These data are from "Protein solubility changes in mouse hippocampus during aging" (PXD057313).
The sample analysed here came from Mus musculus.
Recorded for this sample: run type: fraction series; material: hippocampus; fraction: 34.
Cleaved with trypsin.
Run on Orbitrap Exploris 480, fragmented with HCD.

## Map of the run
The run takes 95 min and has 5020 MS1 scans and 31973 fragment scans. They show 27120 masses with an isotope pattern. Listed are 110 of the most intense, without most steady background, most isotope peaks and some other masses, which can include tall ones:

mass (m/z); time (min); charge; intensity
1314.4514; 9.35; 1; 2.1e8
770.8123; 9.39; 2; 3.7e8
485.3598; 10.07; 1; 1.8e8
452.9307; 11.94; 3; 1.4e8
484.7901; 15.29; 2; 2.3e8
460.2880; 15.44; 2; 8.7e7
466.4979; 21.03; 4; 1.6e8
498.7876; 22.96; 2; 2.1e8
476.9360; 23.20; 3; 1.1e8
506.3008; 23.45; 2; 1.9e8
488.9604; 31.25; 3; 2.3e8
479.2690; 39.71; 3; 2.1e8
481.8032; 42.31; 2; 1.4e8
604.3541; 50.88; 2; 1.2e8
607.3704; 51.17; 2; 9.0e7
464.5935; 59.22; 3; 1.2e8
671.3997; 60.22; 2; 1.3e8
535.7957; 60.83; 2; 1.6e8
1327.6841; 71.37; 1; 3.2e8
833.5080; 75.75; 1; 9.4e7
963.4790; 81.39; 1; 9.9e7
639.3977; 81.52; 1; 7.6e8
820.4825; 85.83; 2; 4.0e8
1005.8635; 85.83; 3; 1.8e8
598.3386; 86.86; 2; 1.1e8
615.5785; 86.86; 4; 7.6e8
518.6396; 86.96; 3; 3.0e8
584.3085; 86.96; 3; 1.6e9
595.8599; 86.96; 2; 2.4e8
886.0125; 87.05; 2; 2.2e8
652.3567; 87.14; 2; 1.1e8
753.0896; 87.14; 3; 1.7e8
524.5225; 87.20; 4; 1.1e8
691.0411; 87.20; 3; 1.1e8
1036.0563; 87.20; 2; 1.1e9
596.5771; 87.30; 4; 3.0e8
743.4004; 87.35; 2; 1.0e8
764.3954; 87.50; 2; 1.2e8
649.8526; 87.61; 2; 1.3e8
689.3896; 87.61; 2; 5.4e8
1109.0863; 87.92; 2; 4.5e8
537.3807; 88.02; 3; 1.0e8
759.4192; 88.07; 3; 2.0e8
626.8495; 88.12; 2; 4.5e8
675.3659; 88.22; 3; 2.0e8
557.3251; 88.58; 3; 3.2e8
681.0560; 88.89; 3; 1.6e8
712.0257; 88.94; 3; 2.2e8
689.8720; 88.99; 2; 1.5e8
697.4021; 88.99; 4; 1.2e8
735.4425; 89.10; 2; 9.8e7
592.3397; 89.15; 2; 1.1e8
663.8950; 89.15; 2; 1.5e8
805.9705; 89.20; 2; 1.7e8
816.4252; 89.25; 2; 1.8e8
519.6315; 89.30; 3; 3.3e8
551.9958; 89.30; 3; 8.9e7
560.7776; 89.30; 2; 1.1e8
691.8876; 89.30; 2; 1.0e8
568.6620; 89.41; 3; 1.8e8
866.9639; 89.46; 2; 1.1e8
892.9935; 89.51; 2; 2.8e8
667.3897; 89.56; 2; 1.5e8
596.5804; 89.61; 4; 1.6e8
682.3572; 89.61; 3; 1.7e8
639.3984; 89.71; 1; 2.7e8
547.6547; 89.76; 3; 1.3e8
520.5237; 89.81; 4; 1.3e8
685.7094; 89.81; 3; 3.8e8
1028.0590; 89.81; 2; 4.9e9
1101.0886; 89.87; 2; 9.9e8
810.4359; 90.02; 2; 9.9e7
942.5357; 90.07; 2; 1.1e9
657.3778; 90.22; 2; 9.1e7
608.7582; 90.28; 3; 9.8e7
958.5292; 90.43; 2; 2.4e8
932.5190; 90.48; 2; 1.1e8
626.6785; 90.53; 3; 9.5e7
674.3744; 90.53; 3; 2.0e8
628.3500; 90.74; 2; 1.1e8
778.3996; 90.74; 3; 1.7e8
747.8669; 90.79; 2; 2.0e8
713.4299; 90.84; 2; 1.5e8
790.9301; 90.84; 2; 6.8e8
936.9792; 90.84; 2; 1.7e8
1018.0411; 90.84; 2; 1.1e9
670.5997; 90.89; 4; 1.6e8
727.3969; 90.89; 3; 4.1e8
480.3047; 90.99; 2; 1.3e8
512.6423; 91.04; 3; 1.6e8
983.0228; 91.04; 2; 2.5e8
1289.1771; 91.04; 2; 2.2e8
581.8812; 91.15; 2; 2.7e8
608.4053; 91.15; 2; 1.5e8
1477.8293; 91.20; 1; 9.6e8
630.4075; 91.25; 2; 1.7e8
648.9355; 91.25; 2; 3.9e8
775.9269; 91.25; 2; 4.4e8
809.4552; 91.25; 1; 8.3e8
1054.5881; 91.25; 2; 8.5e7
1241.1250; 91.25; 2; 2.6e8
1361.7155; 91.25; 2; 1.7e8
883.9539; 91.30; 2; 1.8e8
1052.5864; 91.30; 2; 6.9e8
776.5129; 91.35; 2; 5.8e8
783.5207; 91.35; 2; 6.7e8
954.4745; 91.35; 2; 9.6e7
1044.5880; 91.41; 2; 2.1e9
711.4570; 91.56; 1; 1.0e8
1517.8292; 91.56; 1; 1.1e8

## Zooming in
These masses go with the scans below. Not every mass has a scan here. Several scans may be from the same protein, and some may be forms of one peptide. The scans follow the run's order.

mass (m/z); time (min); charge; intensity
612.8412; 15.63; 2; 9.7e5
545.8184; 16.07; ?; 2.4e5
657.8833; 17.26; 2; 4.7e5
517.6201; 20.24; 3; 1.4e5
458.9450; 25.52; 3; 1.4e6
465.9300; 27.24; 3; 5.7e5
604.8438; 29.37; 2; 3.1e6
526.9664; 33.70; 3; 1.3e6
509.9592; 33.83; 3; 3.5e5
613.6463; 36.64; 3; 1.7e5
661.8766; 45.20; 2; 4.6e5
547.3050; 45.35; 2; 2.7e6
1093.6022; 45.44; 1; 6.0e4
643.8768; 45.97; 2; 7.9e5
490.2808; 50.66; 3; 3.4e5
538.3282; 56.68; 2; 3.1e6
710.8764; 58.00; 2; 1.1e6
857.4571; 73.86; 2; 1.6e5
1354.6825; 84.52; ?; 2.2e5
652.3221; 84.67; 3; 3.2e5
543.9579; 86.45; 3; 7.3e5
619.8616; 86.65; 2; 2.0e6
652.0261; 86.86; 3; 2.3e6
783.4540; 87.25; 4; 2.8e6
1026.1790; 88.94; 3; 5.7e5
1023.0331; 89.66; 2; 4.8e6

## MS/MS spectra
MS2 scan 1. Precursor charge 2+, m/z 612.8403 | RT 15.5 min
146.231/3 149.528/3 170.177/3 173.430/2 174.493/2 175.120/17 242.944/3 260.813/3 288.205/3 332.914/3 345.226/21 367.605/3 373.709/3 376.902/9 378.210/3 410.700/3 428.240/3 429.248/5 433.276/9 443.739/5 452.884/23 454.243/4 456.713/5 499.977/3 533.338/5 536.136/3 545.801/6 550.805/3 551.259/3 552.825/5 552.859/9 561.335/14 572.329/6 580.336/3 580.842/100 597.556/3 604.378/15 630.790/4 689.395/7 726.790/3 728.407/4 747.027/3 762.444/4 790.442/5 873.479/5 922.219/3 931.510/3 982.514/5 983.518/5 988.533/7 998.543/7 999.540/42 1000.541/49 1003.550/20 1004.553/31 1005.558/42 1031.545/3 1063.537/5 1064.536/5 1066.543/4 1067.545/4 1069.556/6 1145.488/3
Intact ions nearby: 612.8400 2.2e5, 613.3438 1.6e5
Peaks accounted for: prec-CH4SO++ at 580.84, y1 at 175.12, b2 at 561.34, b1 at 433.28, b3 at 689.40, b4 at 790.44, a2 at 533.34, b5-CH4SO at 873.48, a4 at 762.44, y6-CH4SO at 728.41, y2 at 288.21
Peptide matches:
1. (tmtpro)-QQQTM(ox)LR: highly likely

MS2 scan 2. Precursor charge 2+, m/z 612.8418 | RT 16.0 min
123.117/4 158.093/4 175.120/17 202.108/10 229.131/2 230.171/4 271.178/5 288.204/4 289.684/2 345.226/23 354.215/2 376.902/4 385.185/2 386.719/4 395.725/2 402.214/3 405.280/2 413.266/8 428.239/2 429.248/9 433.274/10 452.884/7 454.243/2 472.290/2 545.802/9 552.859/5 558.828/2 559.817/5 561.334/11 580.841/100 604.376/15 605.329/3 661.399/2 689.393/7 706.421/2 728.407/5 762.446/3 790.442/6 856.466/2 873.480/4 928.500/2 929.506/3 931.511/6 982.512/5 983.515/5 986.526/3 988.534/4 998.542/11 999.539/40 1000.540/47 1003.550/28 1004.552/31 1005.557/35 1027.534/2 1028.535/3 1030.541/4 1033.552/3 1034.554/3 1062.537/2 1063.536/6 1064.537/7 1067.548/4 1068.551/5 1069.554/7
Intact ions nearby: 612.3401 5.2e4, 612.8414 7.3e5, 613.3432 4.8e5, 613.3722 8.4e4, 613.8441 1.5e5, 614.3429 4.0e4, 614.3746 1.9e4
The same precursor as scan 1. The peaks in common include scan 1's b1, b2, b3, b4, y1 and y2.
Peaks accounted for: prec-CH4SO++ at 580.84, y1 at 175.12, b2 at 561.33, b1 at 433.27, b3 at 689.39, b4 at 790.44, y2-NH3 at 271.18, y6-CH4SO at 728.41, b5-CH4SO at 873.48, y1-NH3 at 158.09, y2 at 288.20, a4 at 762.45, a3 at 661.40, y4-CH4SO at 472.29, a1 at 405.28
Peptide matches:
1. (tmtpro)-QQQTM(ox)LR: highly likely

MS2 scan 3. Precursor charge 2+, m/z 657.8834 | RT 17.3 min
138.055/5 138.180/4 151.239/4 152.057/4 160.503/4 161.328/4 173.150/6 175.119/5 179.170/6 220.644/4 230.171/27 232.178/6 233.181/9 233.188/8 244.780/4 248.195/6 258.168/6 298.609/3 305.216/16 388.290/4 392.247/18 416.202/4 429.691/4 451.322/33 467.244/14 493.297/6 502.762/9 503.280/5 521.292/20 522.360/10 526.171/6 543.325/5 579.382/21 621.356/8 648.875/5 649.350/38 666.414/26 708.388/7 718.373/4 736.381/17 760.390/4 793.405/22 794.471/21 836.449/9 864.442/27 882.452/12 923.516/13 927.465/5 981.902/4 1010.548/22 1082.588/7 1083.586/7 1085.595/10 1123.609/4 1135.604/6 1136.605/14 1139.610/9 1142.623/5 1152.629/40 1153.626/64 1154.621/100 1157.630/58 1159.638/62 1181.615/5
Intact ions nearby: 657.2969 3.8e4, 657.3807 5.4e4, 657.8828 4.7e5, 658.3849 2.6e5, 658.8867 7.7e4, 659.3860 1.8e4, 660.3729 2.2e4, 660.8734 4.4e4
Peaks accounted for: b3 at 649.35, y1 at 451.32, b6 at 864.44, y4 at 666.41, b5 at 793.41, y5 at 794.47, y3 at 579.38, b2 at 521.29, b1 at 392.25, b4 at 736.38, intact tag at 305.22, y6 at 923.52, y2 at 522.36, a6 at 836.45, a3 at 621.36, a4 at 708.39, a2 at 493.30, prec-H2O++ at 648.88, b2-H2O at 503.28, b4-H2O at 718.37
Peptide matches:
1. (tmtpro)-SEQSGAK(tmtpro): almost certain

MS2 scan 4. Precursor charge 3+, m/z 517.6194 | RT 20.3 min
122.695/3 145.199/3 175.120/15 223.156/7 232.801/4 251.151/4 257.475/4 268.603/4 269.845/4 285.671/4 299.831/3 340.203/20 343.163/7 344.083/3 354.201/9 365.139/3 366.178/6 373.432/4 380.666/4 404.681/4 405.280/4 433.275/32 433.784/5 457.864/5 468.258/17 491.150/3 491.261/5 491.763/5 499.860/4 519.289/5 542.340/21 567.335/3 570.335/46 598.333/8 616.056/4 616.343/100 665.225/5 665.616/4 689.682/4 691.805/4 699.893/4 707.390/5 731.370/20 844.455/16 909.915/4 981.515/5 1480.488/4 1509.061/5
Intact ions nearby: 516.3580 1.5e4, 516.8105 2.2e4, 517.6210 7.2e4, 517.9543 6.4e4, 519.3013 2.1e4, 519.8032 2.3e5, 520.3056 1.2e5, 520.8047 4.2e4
Peaks accounted for: y6 at 616.34, b2 at 570.34, b1 at 433.28, a2 at 542.34, y7 at 731.37, b5++ at 468.26, y8 at 844.46, y1 at 175.12, b3++ at 354.20, y6-H2O at 598.33, int. PSSA at 343.16, int. HL-CO at 223.16, int. HLD at 366.18, y9 at 981.52, y9++ iso1 at 491.76, y9++ at 491.26, y5 at 519.29, b3 at 707.39, b2++ at 285.67, a1 at 405.28, int. HL at 251.15
Peptide matches:
1. (tmtpro)-QHHLDPSSAVR: almost certain

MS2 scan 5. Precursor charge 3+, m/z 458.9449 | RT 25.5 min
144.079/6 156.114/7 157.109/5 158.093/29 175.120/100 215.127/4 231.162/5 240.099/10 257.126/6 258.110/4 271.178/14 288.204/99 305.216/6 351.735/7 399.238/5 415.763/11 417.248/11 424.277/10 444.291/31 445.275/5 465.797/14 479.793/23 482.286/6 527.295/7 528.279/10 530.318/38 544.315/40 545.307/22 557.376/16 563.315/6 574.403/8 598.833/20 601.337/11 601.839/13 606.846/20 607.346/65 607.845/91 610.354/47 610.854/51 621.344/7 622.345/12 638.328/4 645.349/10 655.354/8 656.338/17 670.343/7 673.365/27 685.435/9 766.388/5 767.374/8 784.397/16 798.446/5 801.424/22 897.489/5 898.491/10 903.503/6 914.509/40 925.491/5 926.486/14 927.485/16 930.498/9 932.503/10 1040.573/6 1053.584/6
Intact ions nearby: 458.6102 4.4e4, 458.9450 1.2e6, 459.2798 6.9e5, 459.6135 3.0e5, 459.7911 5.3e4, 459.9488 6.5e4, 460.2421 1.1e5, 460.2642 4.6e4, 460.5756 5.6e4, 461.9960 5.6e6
Peaks accounted for: y1 at 175.12, y2 at 288.20, b6++ at 544.32, y7 at 914.51, y1-NH3 at 158.09, y5 at 673.37, b5++ at 479.79, y4 at 545.31, y6 at 801.42, y5-NH3 at 656.34, b2-NH3 at 557.38, y6-NH3 at 784.40, y2-NH3 at 271.18, y3 at 417.25, b4++ at 415.76, int. QE-H2O at 240.10, y4-NH3 at 528.28, b3-NH3 at 685.44, y5-H2O at 655.35, b2 at 574.40, b3++ at 351.74, y4-H2O at 527.30, int. QQ at 257.13, intact tag at 305.22, y7-NH3 at 897.49, b1++ at 231.16, y1-H2O at 157.11, y3-H2O at 399.24, int. QE at 258.11
Peptide matches:
1. (tmtpro)-RLQQQELR: almost certain

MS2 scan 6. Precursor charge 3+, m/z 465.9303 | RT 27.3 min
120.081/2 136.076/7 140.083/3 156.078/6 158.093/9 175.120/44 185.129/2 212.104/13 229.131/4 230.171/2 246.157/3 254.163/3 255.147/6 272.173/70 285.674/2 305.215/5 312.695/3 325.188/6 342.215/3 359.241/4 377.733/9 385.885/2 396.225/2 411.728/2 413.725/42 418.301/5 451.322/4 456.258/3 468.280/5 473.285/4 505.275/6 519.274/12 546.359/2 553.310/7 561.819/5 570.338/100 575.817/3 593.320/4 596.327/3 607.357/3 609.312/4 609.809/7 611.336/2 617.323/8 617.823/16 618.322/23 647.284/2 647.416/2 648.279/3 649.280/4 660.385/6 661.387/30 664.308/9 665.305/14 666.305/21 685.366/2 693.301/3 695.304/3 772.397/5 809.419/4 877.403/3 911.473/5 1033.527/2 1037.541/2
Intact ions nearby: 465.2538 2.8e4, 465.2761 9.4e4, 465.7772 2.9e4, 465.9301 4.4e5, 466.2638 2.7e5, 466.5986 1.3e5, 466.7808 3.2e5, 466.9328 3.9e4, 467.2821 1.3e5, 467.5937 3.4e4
Peaks accounted for: y5 at 570.34, y1 at 175.12, b4++ at 413.73, int. PN at 212.10, b6++ at 519.27, y1-NH3 at 158.09, y5-NH3 at 553.31, imm. Y at 136.08, int. PNL at 325.19, b1 at 468.28, y7 at 772.40, intact tag at 305.22, y8-NH3 at 911.47, b4-NH3 at 809.42, y2-NH3 at 229.13, y3 at 359.24, y4 at 473.29, b2++ at 312.70, y2 at 246.16, y3-NH3 at 342.22, y4-NH3 at 456.26, b2-NH3 at 607.36, b7++ at 575.82, y5++ at 285.67, int. PNLA at 396.23, b8++ at 611.34, b6 at 1037.54, int. LA at 185.13, y6 at 685.37
Peptide matches:
1. (tmtpro)-YRSDPNLAR: almost certain

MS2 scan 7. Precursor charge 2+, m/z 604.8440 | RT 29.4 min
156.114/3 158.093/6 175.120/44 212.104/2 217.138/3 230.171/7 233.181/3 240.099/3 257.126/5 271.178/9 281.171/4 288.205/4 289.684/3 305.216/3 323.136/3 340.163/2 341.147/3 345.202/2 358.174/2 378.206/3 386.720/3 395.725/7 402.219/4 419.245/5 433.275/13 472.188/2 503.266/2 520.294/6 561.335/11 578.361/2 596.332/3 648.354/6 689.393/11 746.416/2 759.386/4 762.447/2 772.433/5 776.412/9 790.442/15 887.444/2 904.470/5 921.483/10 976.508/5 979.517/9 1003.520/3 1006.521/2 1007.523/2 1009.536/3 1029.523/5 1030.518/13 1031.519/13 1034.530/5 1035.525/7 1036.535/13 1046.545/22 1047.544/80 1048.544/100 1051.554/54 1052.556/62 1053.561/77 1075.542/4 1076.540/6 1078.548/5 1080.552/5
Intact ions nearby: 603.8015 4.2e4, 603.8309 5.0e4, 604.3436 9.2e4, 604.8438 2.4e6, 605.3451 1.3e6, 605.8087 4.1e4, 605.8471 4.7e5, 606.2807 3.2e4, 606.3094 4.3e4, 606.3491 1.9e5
Compared with scan 1, this peptide measures about 15.99 Da lighter. Recurring here: scan 1's b1, b2, b3, b4, y1 and y2.
Peaks accounted for: y1 at 175.12, b4 at 790.44, b1 at 433.28, b3 at 689.39, b2 at 561.34, b5 at 921.48, y6 at 776.41, y2-NH3 at 271.18, y1-NH3 at 158.09, y5 at 648.35, y4 at 520.29, b4-H2O at 772.43, y3 at 419.25, y2 at 288.21, y3-NH3 at 402.22, y6-NH3 at 759.39, prec-NH3++ at 596.33, intact tag at 305.22, int. QQT at 358.17, y4-NH3 at 503.27, int. QQT-H2O at 340.16, a4 at 762.45
Peptide matches:
1. (tmtpro)-QQQTMLR: almost certain

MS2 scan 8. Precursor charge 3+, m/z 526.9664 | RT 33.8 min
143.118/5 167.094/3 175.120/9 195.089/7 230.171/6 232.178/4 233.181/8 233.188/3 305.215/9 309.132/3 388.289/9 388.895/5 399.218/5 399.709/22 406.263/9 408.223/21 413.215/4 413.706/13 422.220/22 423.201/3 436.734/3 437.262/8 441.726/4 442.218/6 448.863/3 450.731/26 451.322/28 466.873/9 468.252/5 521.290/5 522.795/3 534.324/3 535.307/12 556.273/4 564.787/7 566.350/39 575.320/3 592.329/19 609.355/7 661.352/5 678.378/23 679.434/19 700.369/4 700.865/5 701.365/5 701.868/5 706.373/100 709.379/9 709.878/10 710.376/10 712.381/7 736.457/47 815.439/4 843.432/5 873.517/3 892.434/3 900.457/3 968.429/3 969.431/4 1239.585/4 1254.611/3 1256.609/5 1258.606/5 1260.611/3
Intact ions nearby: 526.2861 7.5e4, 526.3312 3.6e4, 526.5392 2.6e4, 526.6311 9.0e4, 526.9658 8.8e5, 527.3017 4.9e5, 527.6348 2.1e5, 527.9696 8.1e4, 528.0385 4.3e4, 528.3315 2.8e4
Peaks accounted for: b4 at 706.37, y4 at 736.46, y2 at 566.35, y1 at 451.32, b6++ at 450.73, a4 at 678.38, b5++ at 422.22, y3 at 679.43, b3 at 592.33, b5-NH3++ at 413.71, b2 at 535.31, intact tag at 305.22, b1 at 406.26, y5++ at 437.26, b8++ at 564.79, int. HG at 195.09, b6-NH3++ at 442.22, b5 at 843.43, prec-NH3+++ at 521.29, b5-H2O++ at 413.22, a5 at 815.44, b6-H2O++ at 441.73, b8-NH3++ at 556.27, y5 at 873.52, int. HG-CO at 167.09, int. GNH at 309.13, int. HGLD at 423.20, b6 at 900.46, y7++ at 522.80
Peptide matches:
1. (tmtpro)-TEGNHGLDK(tmtpro): almost certain

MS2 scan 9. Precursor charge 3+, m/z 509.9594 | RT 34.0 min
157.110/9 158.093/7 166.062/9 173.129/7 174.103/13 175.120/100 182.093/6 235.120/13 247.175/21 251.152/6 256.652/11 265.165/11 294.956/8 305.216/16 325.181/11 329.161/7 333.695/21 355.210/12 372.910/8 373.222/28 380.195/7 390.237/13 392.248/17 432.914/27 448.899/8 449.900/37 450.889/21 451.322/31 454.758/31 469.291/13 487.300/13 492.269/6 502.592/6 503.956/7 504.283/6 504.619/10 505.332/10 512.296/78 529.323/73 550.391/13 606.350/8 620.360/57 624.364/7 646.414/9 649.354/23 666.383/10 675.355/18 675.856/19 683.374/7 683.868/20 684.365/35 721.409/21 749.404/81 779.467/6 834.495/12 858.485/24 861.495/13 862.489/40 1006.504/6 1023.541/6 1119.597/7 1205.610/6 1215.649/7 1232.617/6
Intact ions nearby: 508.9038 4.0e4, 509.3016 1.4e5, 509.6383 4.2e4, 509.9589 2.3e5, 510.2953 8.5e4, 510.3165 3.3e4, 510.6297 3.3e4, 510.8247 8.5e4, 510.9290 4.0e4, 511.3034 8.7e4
Peaks accounted for: y1 at 175.12, b4 at 749.40, y4-NH3 at 512.30, y4 at 529.32, b3 at 620.36, b5 at 862.49, y7++ at 454.76, y5-NH3 at 649.35, y5++ at 333.70, a4 at 721.41, b1 at 392.25, intact tag at 305.22, y6++ at 390.24, int. HP at 235.12, int. PTR at 355.21, a5 at 834.50, y4-NH3++ at 256.65, y5-NH3++ at 325.18, y4++ at 265.17, y5 at 666.38, prec-NH3+++ iso1 at 504.62, b2 at 505.33, y1-H2O at 157.11, int. EIH at 380.20, y1-NH3 at 158.09, y9-NH3 at 1119.60, prec-H2O+++ at 503.96, int. HPTR at 492.27, prec-NH3+++ at 504.28, y8-NH3 at 1006.50, y6 at 779.47, int. IH at 251.15, y8 at 1023.54
Peptide matches:
1. (tmtpro)-SLDEIHPTRR: almost certain

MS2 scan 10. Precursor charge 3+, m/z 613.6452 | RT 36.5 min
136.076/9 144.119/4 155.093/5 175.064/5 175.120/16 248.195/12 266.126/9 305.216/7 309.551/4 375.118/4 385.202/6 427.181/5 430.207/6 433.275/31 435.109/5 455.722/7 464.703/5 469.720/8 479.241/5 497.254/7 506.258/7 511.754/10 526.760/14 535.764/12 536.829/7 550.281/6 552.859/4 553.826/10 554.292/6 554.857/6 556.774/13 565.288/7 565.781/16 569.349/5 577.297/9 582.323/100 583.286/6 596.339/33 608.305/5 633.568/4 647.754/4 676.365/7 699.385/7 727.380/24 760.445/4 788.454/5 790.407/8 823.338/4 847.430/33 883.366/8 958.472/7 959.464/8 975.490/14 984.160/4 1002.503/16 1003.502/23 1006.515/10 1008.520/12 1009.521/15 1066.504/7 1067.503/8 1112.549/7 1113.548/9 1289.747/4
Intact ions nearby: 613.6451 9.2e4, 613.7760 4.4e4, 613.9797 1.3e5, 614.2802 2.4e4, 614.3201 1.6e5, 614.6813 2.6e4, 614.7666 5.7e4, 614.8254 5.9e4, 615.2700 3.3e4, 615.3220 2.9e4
Peaks accounted for: b2 at 596.34, y8 at 847.43, b1 at 433.28, b3 at 727.38, y1 at 175.12, y9 at 975.49, y10++ at 556.77, imm. Y at 136.08, y5 at 577.30, y10 iso1 at 1113.55, y7 at 790.41, a3 at 699.39, y4 at 506.26, y10 at 1112.55, y6 at 676.37, intact tag at 305.22, y9-H2O++ at 479.24
Peptide matches:
1. (tmtpro)-QYMHQGNVAETTR: almost certain

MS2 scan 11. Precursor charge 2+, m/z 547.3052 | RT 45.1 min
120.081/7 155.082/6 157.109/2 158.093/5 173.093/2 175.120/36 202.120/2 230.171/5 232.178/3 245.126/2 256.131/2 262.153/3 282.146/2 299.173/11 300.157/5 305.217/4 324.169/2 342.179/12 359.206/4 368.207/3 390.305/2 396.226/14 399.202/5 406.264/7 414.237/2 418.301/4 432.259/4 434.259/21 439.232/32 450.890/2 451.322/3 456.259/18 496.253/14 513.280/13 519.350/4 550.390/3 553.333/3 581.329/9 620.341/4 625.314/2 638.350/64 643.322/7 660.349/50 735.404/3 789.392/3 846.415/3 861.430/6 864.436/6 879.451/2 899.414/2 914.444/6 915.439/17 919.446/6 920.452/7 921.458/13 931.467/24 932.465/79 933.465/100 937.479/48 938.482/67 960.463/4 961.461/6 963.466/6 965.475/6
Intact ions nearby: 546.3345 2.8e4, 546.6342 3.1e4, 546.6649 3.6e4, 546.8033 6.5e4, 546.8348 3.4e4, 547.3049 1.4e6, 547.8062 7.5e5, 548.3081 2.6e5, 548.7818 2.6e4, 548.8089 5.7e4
Peaks accounted for: b3 at 638.35, y6 at 660.35, y1 at 175.12, y4-NH3 at 439.23, b1 at 434.26, y4 at 456.26, y5-NH3 at 496.25, y5 at 513.28, y3-NH3 at 342.18, b2 at 581.33, a1 at 406.26, y6-NH3 at 643.32, imm. F at 120.08, int. FGPP at 399.20, y1-NH3 at 158.09, intact tag at 305.22, b3-H2O at 620.34, y3 at 359.21, a2 at 553.33, b4 at 735.40, y2 at 262.15, int. PPS at 282.15, y2-NH3 at 245.13, y1-H2O at 157.11
Peptide matches:
1. (tmtpro)-EFGPPSR: almost certain

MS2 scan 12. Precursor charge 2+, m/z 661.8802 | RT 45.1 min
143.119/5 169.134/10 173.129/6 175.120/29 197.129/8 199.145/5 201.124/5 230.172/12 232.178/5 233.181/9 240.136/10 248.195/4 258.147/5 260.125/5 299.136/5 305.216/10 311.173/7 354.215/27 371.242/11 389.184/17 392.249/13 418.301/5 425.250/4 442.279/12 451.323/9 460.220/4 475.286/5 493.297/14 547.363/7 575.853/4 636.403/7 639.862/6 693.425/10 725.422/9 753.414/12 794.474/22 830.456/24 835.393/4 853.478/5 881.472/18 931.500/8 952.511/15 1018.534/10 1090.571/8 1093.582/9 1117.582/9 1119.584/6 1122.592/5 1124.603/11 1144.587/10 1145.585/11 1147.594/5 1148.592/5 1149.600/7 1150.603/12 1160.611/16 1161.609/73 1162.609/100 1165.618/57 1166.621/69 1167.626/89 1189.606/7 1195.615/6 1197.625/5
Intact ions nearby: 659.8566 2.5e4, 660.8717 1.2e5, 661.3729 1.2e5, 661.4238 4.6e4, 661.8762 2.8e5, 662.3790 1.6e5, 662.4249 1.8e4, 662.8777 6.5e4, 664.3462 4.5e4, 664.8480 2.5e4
Peaks accounted for: y1 at 175.12, y3-NH3 at 354.22, y7 at 830.46, b5 at 881.47, int. PYQ at 389.18, b6 at 952.51, b2 at 493.30, b1 at 392.25, b4 at 753.41, y4 at 442.28, y3 at 371.24, intact tag at 305.22, a4 at 725.42, y8 at 931.50, a5 at 853.48, b2-H2O at 475.29, int. PYQA at 460.22, y4-NH3 at 425.25
Peptide matches:
1. (tmtpro)-STPYQAPVR: highly likely

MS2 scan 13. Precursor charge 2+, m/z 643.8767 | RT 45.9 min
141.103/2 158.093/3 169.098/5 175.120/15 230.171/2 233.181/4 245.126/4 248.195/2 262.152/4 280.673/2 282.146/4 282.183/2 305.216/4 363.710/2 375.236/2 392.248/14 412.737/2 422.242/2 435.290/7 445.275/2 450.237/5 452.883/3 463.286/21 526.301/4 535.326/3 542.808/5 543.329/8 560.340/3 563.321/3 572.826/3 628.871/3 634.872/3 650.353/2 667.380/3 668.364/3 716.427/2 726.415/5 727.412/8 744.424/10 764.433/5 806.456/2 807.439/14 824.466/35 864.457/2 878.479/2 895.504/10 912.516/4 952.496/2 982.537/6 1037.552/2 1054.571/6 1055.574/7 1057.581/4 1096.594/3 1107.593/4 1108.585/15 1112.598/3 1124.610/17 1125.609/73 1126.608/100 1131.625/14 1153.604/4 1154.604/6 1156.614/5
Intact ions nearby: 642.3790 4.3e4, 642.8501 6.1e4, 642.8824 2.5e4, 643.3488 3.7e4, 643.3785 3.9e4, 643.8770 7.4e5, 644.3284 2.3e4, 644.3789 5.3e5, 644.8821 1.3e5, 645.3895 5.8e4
Peaks accounted for: y8 at 824.47, b2 at 463.29, y1 at 175.12, y8-NH3 at 807.44, b1 at 392.25, b5 at 744.42, y9 at 895.50, y7 at 727.41, y5 at 543.33, a2 at 435.29, b5-H2O at 726.42, int. PPSPA at 450.24, intact tag at 305.22, y5-NH3 at 526.30, y2-NH3 at 245.13, int. PPS at 282.15, y2 at 262.15, b7 at 912.52, y1-NH3 at 158.09, prec-H2O++ at 634.87, int. PPSPAL at 563.32, b3 at 560.34, y9-NH3 at 878.48, int. PAL at 282.18, b2-H2O at 445.28, y8++ at 412.74, a5 at 716.43, y8-H2O at 806.46, y3 at 375.24
Peptide matches:
1. (tmtpro)-SAPPSPALSR: almost certain

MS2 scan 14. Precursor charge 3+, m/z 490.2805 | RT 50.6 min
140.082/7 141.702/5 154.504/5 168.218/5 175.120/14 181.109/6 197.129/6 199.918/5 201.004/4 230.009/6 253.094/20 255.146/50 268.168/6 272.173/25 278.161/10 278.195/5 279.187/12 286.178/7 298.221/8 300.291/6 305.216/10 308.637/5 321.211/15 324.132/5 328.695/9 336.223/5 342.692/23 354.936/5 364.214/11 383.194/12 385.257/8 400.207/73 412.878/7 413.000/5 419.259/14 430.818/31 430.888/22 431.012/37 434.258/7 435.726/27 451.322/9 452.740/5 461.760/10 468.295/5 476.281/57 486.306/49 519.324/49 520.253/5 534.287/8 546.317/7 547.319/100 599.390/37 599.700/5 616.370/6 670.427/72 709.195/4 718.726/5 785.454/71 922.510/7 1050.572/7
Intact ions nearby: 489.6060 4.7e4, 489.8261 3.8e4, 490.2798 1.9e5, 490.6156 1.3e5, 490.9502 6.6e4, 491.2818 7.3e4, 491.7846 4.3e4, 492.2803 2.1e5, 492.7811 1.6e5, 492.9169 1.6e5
Peaks accounted for: b3 at 547.32, b5++ at 400.21, y6 at 670.43, y7 at 785.45, b2 at 476.28, y2-NH3 at 255.15, a3 at 519.32, y4 at 486.31, y5 at 599.39, b6++ at 435.73, y2 at 272.17, b4++ at 342.69, int. HD at 253.09, b1 at 419.26, y1 at 175.12, intact tag at 305.22, y8++ at 461.76, y3 at 385.26, y8 at 922.51, int. AIT at 286.18, y10 at 1050.57, int. AIT-H2O at 268.17, int. AHD at 324.13, y4-H2O at 468.30
Peptide matches:
1. (tmtpro)-NGAHDAITIPR: almost certain

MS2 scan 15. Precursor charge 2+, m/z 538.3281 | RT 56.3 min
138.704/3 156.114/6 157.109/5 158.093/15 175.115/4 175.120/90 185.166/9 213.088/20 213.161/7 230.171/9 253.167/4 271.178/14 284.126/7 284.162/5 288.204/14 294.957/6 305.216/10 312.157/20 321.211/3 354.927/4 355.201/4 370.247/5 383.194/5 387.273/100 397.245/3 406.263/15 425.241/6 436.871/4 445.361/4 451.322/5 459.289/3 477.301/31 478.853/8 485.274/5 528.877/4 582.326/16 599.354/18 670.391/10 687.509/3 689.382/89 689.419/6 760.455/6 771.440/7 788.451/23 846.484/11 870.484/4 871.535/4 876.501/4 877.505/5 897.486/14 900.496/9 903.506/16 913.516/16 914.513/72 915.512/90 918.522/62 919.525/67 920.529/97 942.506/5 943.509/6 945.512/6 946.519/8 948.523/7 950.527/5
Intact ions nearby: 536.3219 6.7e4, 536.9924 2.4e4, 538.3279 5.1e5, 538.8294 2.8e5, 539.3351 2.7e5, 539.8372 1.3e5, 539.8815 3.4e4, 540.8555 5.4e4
Peaks accounted for: y3 at 387.27, y1 at 175.12, b4 at 689.38, b2 at 477.30, b5 at 788.45, int. PDV at 312.16, y5 at 599.35, y5-NH3 at 582.33, b1 at 406.26, y1-NH3 at 158.09, y2-NH3 at 271.18, y2 at 288.20, y6 at 670.39, intact tag at 305.22, int. APD at 284.13, a5 at 760.46, int. PDVL at 425.24, y4-NH3 at 485.27, y3-NH3 at 370.25, y1-H2O at 157.11, int. APDV at 383.19, b2-H2O at 459.29
Peptide matches:
1. (tmtpro)-TAPDVLR: highly likely

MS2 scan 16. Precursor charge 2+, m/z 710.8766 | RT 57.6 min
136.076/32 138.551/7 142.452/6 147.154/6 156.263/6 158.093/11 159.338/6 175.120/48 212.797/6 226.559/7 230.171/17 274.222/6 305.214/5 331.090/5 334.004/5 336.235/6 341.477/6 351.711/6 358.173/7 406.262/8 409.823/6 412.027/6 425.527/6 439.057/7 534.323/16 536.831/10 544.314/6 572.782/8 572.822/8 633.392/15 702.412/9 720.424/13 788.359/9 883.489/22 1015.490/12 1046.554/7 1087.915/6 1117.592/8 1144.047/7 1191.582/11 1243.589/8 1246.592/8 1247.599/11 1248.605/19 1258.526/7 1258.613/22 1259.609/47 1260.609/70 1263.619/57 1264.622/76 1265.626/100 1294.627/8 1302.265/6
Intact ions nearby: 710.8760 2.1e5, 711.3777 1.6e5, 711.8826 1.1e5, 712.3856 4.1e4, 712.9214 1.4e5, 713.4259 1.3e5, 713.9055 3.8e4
Peaks accounted for: y1 at 175.12, imm. Y at 136.08, b5 at 883.49, b2 at 534.32, b3 at 633.39, b4 at 720.42, y8 at 1015.49, y1-NH3 at 158.09, y6 at 788.36, b4-H2O at 702.41, b1 at 406.26, b7 at 1117.59, y3-NH3 at 358.17, b6 at 1046.55, intact tag at 305.21
Peptide matches:
1. (tmtpro)-TQVSYYAER: almost certain

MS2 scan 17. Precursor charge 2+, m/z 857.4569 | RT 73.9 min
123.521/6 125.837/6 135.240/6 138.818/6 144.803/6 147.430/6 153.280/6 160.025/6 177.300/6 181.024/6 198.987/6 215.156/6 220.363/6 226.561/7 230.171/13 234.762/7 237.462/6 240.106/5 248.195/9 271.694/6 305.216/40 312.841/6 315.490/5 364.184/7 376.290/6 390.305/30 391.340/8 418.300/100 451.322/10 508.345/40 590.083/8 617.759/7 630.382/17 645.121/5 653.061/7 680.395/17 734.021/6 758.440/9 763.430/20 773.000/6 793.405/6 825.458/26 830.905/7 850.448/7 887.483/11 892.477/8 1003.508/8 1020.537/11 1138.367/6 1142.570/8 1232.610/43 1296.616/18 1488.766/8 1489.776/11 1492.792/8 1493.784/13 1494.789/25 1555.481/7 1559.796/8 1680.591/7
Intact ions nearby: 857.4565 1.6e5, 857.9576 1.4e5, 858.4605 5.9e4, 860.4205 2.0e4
Peaks accounted for: b1 at 418.30, y9-CH4SO at 1232.61, intact tag at 305.22, y2 at 508.35, a1 at 390.31, prec-CH4SO++ at 825.46, y5-CH4SO at 763.43, y9 at 1296.62, y4 at 680.40, b3 at 630.38, b5 at 887.48, y7-CH4SO at 1020.54, y1 at 451.32, b4 at 758.44, b8-CH4SO at 1142.57, y6-CH4SO at 892.48
Peptide matches:
1. (tmtpro)-LPDQEM(ox)GDGK(tmtpro): almost certain

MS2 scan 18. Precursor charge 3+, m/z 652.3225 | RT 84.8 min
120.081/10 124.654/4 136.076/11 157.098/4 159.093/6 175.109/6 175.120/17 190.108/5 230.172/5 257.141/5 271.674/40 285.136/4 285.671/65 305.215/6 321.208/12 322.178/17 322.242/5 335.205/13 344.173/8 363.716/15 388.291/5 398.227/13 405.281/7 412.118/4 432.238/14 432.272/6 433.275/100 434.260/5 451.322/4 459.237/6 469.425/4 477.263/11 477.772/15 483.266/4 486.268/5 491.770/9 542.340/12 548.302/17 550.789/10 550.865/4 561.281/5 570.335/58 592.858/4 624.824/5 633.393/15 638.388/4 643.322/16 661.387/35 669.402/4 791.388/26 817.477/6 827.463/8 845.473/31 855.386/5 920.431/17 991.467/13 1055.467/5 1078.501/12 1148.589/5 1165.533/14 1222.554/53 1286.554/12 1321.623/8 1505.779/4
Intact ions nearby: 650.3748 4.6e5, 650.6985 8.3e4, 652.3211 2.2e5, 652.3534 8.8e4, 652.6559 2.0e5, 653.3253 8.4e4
Peaks accounted for: b1 at 433.28, b2++ at 285.67, b2 at 570.34, y11-CH4SO at 1222.55, y6-CH4SO at 791.39, y7-CH4SO at 920.43, y1 at 175.12, b4++ at 363.72, y3 at 432.24, y10-CH4SO at 1165.53, b3++ at 335.21, b5-H2O++ at 398.23, y8-CH4SO at 991.47, y9-CH4SO at 1078.50, y11 at 1286.55, a2 at 542.34, b7-H2O++ at 477.26, b8++ at 550.79, imm. F at 120.08, y12-CH4SO at 1321.62, y2-NH3 at 344.17, a1 at 405.28, intact tag at 305.22, imm. W at 159.09, y8 at 1055.47, y4 at 561.28, b7++ at 486.27, y6 at 855.39, b3 at 669.40, int. VG at 157.10
Peptide matches:
1. (tmtpro)-QHVGSSAEFM(ox)EAWR: almost certain

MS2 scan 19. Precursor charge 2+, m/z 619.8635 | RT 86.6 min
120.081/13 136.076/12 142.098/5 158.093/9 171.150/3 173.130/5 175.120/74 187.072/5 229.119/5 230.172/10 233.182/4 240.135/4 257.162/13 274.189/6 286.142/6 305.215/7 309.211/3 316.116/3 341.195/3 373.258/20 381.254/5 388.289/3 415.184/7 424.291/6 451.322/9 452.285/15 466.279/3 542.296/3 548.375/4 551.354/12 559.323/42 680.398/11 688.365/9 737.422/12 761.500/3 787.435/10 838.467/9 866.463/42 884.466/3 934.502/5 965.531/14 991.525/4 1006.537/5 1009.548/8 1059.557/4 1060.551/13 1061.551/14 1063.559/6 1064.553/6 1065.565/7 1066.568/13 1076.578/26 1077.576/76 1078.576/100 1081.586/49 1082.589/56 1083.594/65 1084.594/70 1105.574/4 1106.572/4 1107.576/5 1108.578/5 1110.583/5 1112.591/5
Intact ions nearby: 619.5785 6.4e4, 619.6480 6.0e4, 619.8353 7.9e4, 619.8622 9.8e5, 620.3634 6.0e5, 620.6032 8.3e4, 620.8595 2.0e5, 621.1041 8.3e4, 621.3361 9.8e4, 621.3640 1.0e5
Peaks accounted for: y1 at 175.12, b5 at 866.46, y5 at 559.32, y3 at 373.26, b1 at 452.29, b6 at 965.53, y2-NH3 at 257.16, imm. F at 120.08, b2 at 551.35, b4 at 737.42, b3 at 680.40, y7 at 787.44, y6 at 688.37, y1-NH3 at 158.09, a5 at 838.47, intact tag at 305.22, int. VEGE at 415.18, a1 at 424.29, y2 at 274.19, int. VEG at 286.14, int. EGE at 316.12, y5-NH3 at 542.30
Peptide matches:
1. (tmtpro)-FVEGEVVR: highly likely

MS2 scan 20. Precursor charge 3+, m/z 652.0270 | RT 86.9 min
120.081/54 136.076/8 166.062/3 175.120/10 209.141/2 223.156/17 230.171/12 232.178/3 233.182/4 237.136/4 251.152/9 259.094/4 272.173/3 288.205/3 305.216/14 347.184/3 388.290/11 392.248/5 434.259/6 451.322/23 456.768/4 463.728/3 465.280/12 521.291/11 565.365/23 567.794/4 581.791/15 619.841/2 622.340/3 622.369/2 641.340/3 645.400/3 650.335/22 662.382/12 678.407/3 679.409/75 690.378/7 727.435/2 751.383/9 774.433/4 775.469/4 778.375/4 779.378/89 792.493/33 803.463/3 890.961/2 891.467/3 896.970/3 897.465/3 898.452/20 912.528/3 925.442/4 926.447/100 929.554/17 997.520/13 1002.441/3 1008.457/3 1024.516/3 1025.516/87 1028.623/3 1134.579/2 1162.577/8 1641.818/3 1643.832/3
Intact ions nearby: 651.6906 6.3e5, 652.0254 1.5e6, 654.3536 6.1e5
Peaks accounted for: b5 at 926.45, b4 at 779.38, b6 at 1025.52, y3 at 679.41, imm. F at 120.08, y4 at 792.49, y2 at 565.37, y1 at 451.32, b3 at 650.34, a5 at 898.45, y5 at 929.55, int. HI-CO at 223.16, b7++ at 581.79, intact tag at 305.22, a6 at 997.52, y5++ at 465.28, y3-NH3 at 662.38, b2 at 521.29, a4 at 751.38, int. HI at 251.15, b7 at 1162.58, b1 at 392.25, int. VH at 237.14, y5-NH3++ at 456.77, int. EE at 259.09, y4-NH3 at 775.47, y5-NH3 at 912.53, y6 at 1028.62, a3 at 622.34, a7 at 1134.58, int. VH-CO at 209.14
Peptide matches:
1. (tmtpro)-SEEEFVHINNK(tmtpro): almost certain

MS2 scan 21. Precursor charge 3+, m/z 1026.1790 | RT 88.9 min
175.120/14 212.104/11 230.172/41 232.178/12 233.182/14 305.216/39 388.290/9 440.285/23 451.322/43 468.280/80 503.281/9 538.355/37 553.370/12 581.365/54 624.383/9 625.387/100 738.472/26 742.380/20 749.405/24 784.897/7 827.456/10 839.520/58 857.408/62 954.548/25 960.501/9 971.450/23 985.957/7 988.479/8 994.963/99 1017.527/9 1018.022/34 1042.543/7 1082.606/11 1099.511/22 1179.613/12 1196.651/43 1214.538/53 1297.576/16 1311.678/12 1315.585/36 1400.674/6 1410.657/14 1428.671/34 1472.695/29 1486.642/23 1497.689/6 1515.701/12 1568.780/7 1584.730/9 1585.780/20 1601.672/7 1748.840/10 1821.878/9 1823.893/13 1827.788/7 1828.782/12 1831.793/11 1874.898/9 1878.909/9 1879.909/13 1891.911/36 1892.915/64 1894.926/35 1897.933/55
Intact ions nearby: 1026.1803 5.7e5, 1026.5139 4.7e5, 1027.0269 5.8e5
Peaks accounted for: b14 at 1897.93, intact tag at 305.22, b4 at 749.41, y1 at 175.12, b14-H2O at 1879.91, y10 at 1179.61, y7 at 827.46, b6 at 960.50, b2-H2O at 503.28, y9 at 1042.54
Peptide matches:
1. (tmtpro)-ESLDPNISYGEPYQHNTPLHYAAR: highly likely

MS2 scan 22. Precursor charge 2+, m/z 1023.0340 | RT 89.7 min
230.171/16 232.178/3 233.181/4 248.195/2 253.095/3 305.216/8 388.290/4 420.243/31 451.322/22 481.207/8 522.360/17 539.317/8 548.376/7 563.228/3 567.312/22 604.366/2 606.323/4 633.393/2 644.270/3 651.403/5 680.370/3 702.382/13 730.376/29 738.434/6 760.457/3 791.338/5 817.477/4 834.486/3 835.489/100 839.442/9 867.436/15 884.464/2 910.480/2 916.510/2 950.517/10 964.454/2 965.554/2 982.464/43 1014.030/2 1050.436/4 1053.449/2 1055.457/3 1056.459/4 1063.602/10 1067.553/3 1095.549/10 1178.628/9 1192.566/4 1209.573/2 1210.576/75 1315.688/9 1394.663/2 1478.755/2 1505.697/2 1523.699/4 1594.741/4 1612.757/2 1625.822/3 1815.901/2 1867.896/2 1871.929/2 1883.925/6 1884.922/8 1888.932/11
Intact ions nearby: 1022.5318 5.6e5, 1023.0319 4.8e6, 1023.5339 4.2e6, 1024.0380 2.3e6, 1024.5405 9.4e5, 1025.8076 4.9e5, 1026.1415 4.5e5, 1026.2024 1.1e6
Peaks accounted for: y5 at 835.49, b7 at 1210.58, b5 at 982.46, b1 at 420.24, b3 at 730.38, y1 at 451.32, b2 at 567.31, y2 at 522.36, b4 at 867.44, a3 at 702.38, y6 at 950.52, b6 at 1095.55, y7 at 1063.60, y8 at 1178.63, a4 at 839.44, y9 at 1315.69, int. HDLD at 481.21, a2 at 539.32, intact tag at 305.22, y4 at 738.43, y3 at 651.40, y5-H2O at 817.48, b11 at 1594.74, b10 at 1523.70, b7-H2O at 1192.57, int. FYHD at 563.23, y11 at 1625.82, int. HD at 253.10, a6 at 1067.55, y10 at 1478.76, b10-H2O at 1505.70, y3-H2O at 633.39, b5-H2O at 964.45, b9 at 1394.66, prec-H2O++ at 1014.03
Peptide matches:
1. (tmtpro)-DFYHDLDPSEAK(tmtpro): almost certain

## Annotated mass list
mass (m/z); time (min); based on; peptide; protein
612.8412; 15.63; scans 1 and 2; (tmtpro)-QQQTM(ox)LR; Pacs1
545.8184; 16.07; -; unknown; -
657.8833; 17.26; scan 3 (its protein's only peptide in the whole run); (tmtpro)-SEQSGAK(tmtpro); Hspb1 (rests on one peptide)
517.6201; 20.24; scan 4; (tmtpro)-QHHLDPSSAVR; Rims2
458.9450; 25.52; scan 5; (tmtpro)-RLQQQELR; Kif2a
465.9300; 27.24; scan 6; (tmtpro)-YRSDPNLAR; Rims1 (or a close relative)
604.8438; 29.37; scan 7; (tmtpro)-QQQTMLR; Pacs1
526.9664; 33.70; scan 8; (tmtpro)-TEGNHGLDK(tmtpro); Hecw1
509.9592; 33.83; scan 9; (tmtpro)-SLDEIHPTRR; Rims1
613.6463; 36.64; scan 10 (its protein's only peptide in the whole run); (tmtpro)-QYMHQGNVAETTR; Cc2d1b (rests on one peptide)
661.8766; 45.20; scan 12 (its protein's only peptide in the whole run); (tmtpro)-STPYQAPVR; Nup153 (rests on one peptide)
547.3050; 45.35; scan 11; (tmtpro)-EFGPPSR; Kif2a
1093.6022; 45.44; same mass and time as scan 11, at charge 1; (tmtpro)-EFGPPSR; Kif2a
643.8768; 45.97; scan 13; (tmtpro)-SAPPSPALSR; Rims2
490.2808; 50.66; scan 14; (tmtpro)-NGAHDAITIPR; Hecw1
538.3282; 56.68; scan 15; (tmtpro)-TAPDVLR; Ptprd
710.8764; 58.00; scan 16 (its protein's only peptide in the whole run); (tmtpro)-TQVSYYAER; Inpp4a (rests on one peptide)
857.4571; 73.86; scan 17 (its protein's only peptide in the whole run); (tmtpro)-LPDQEM(ox)GDGK(tmtpro); Arfgef2 (rests on one peptide)
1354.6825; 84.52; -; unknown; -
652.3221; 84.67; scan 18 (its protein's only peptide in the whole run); (tmtpro)-QHVGSSAEFM(ox)EAWR; Calb2 (rests on one peptide)
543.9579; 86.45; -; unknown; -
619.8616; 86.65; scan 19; (tmtpro)-FVEGEVVR; Lbr
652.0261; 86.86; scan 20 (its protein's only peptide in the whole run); (tmtpro)-SEEEFVHINNK(tmtpro); Kars1 (rests on one peptide)
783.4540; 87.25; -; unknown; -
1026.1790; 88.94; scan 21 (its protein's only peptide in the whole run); (tmtpro)-ESLDPNISYGEPYQHNTPLHYAAR; Ankib1 (rests on one peptide)
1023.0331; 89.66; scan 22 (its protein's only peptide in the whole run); (tmtpro)-DFYHDLDPSEAK(tmtpro); Hspa12a (rests on one peptide)

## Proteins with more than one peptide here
- Scans 4 and 13: 2 peptides of Regulating synaptic membrane exocytosis 2 (Rims2, D9HP81). These scans cover residues 457-467 and 1117-1126 of its 1572 residues.
- Scans 5 and 11: 2 peptides of Kinesin-like protein KIF2A (Kif2a, P28740). These scans cover residues 147-153 and 173-180 of its 705 residues.
- Scans 6 and 9: 2 peptides of Regulating synaptic membrane exocytosis 1 (Rims1, F6VBV0). These scans cover residues 377-385 and 990-999 of its 1666 residues. 1 of the peptides could also come from a close relative.
- Scans 8 and 14: 2 peptides of E3 ubiquitin-protein ligase HECW1 (Hecw1, Q8K4P8). These scans cover residues 55-65 and 1152-1160 of its 1604 residues.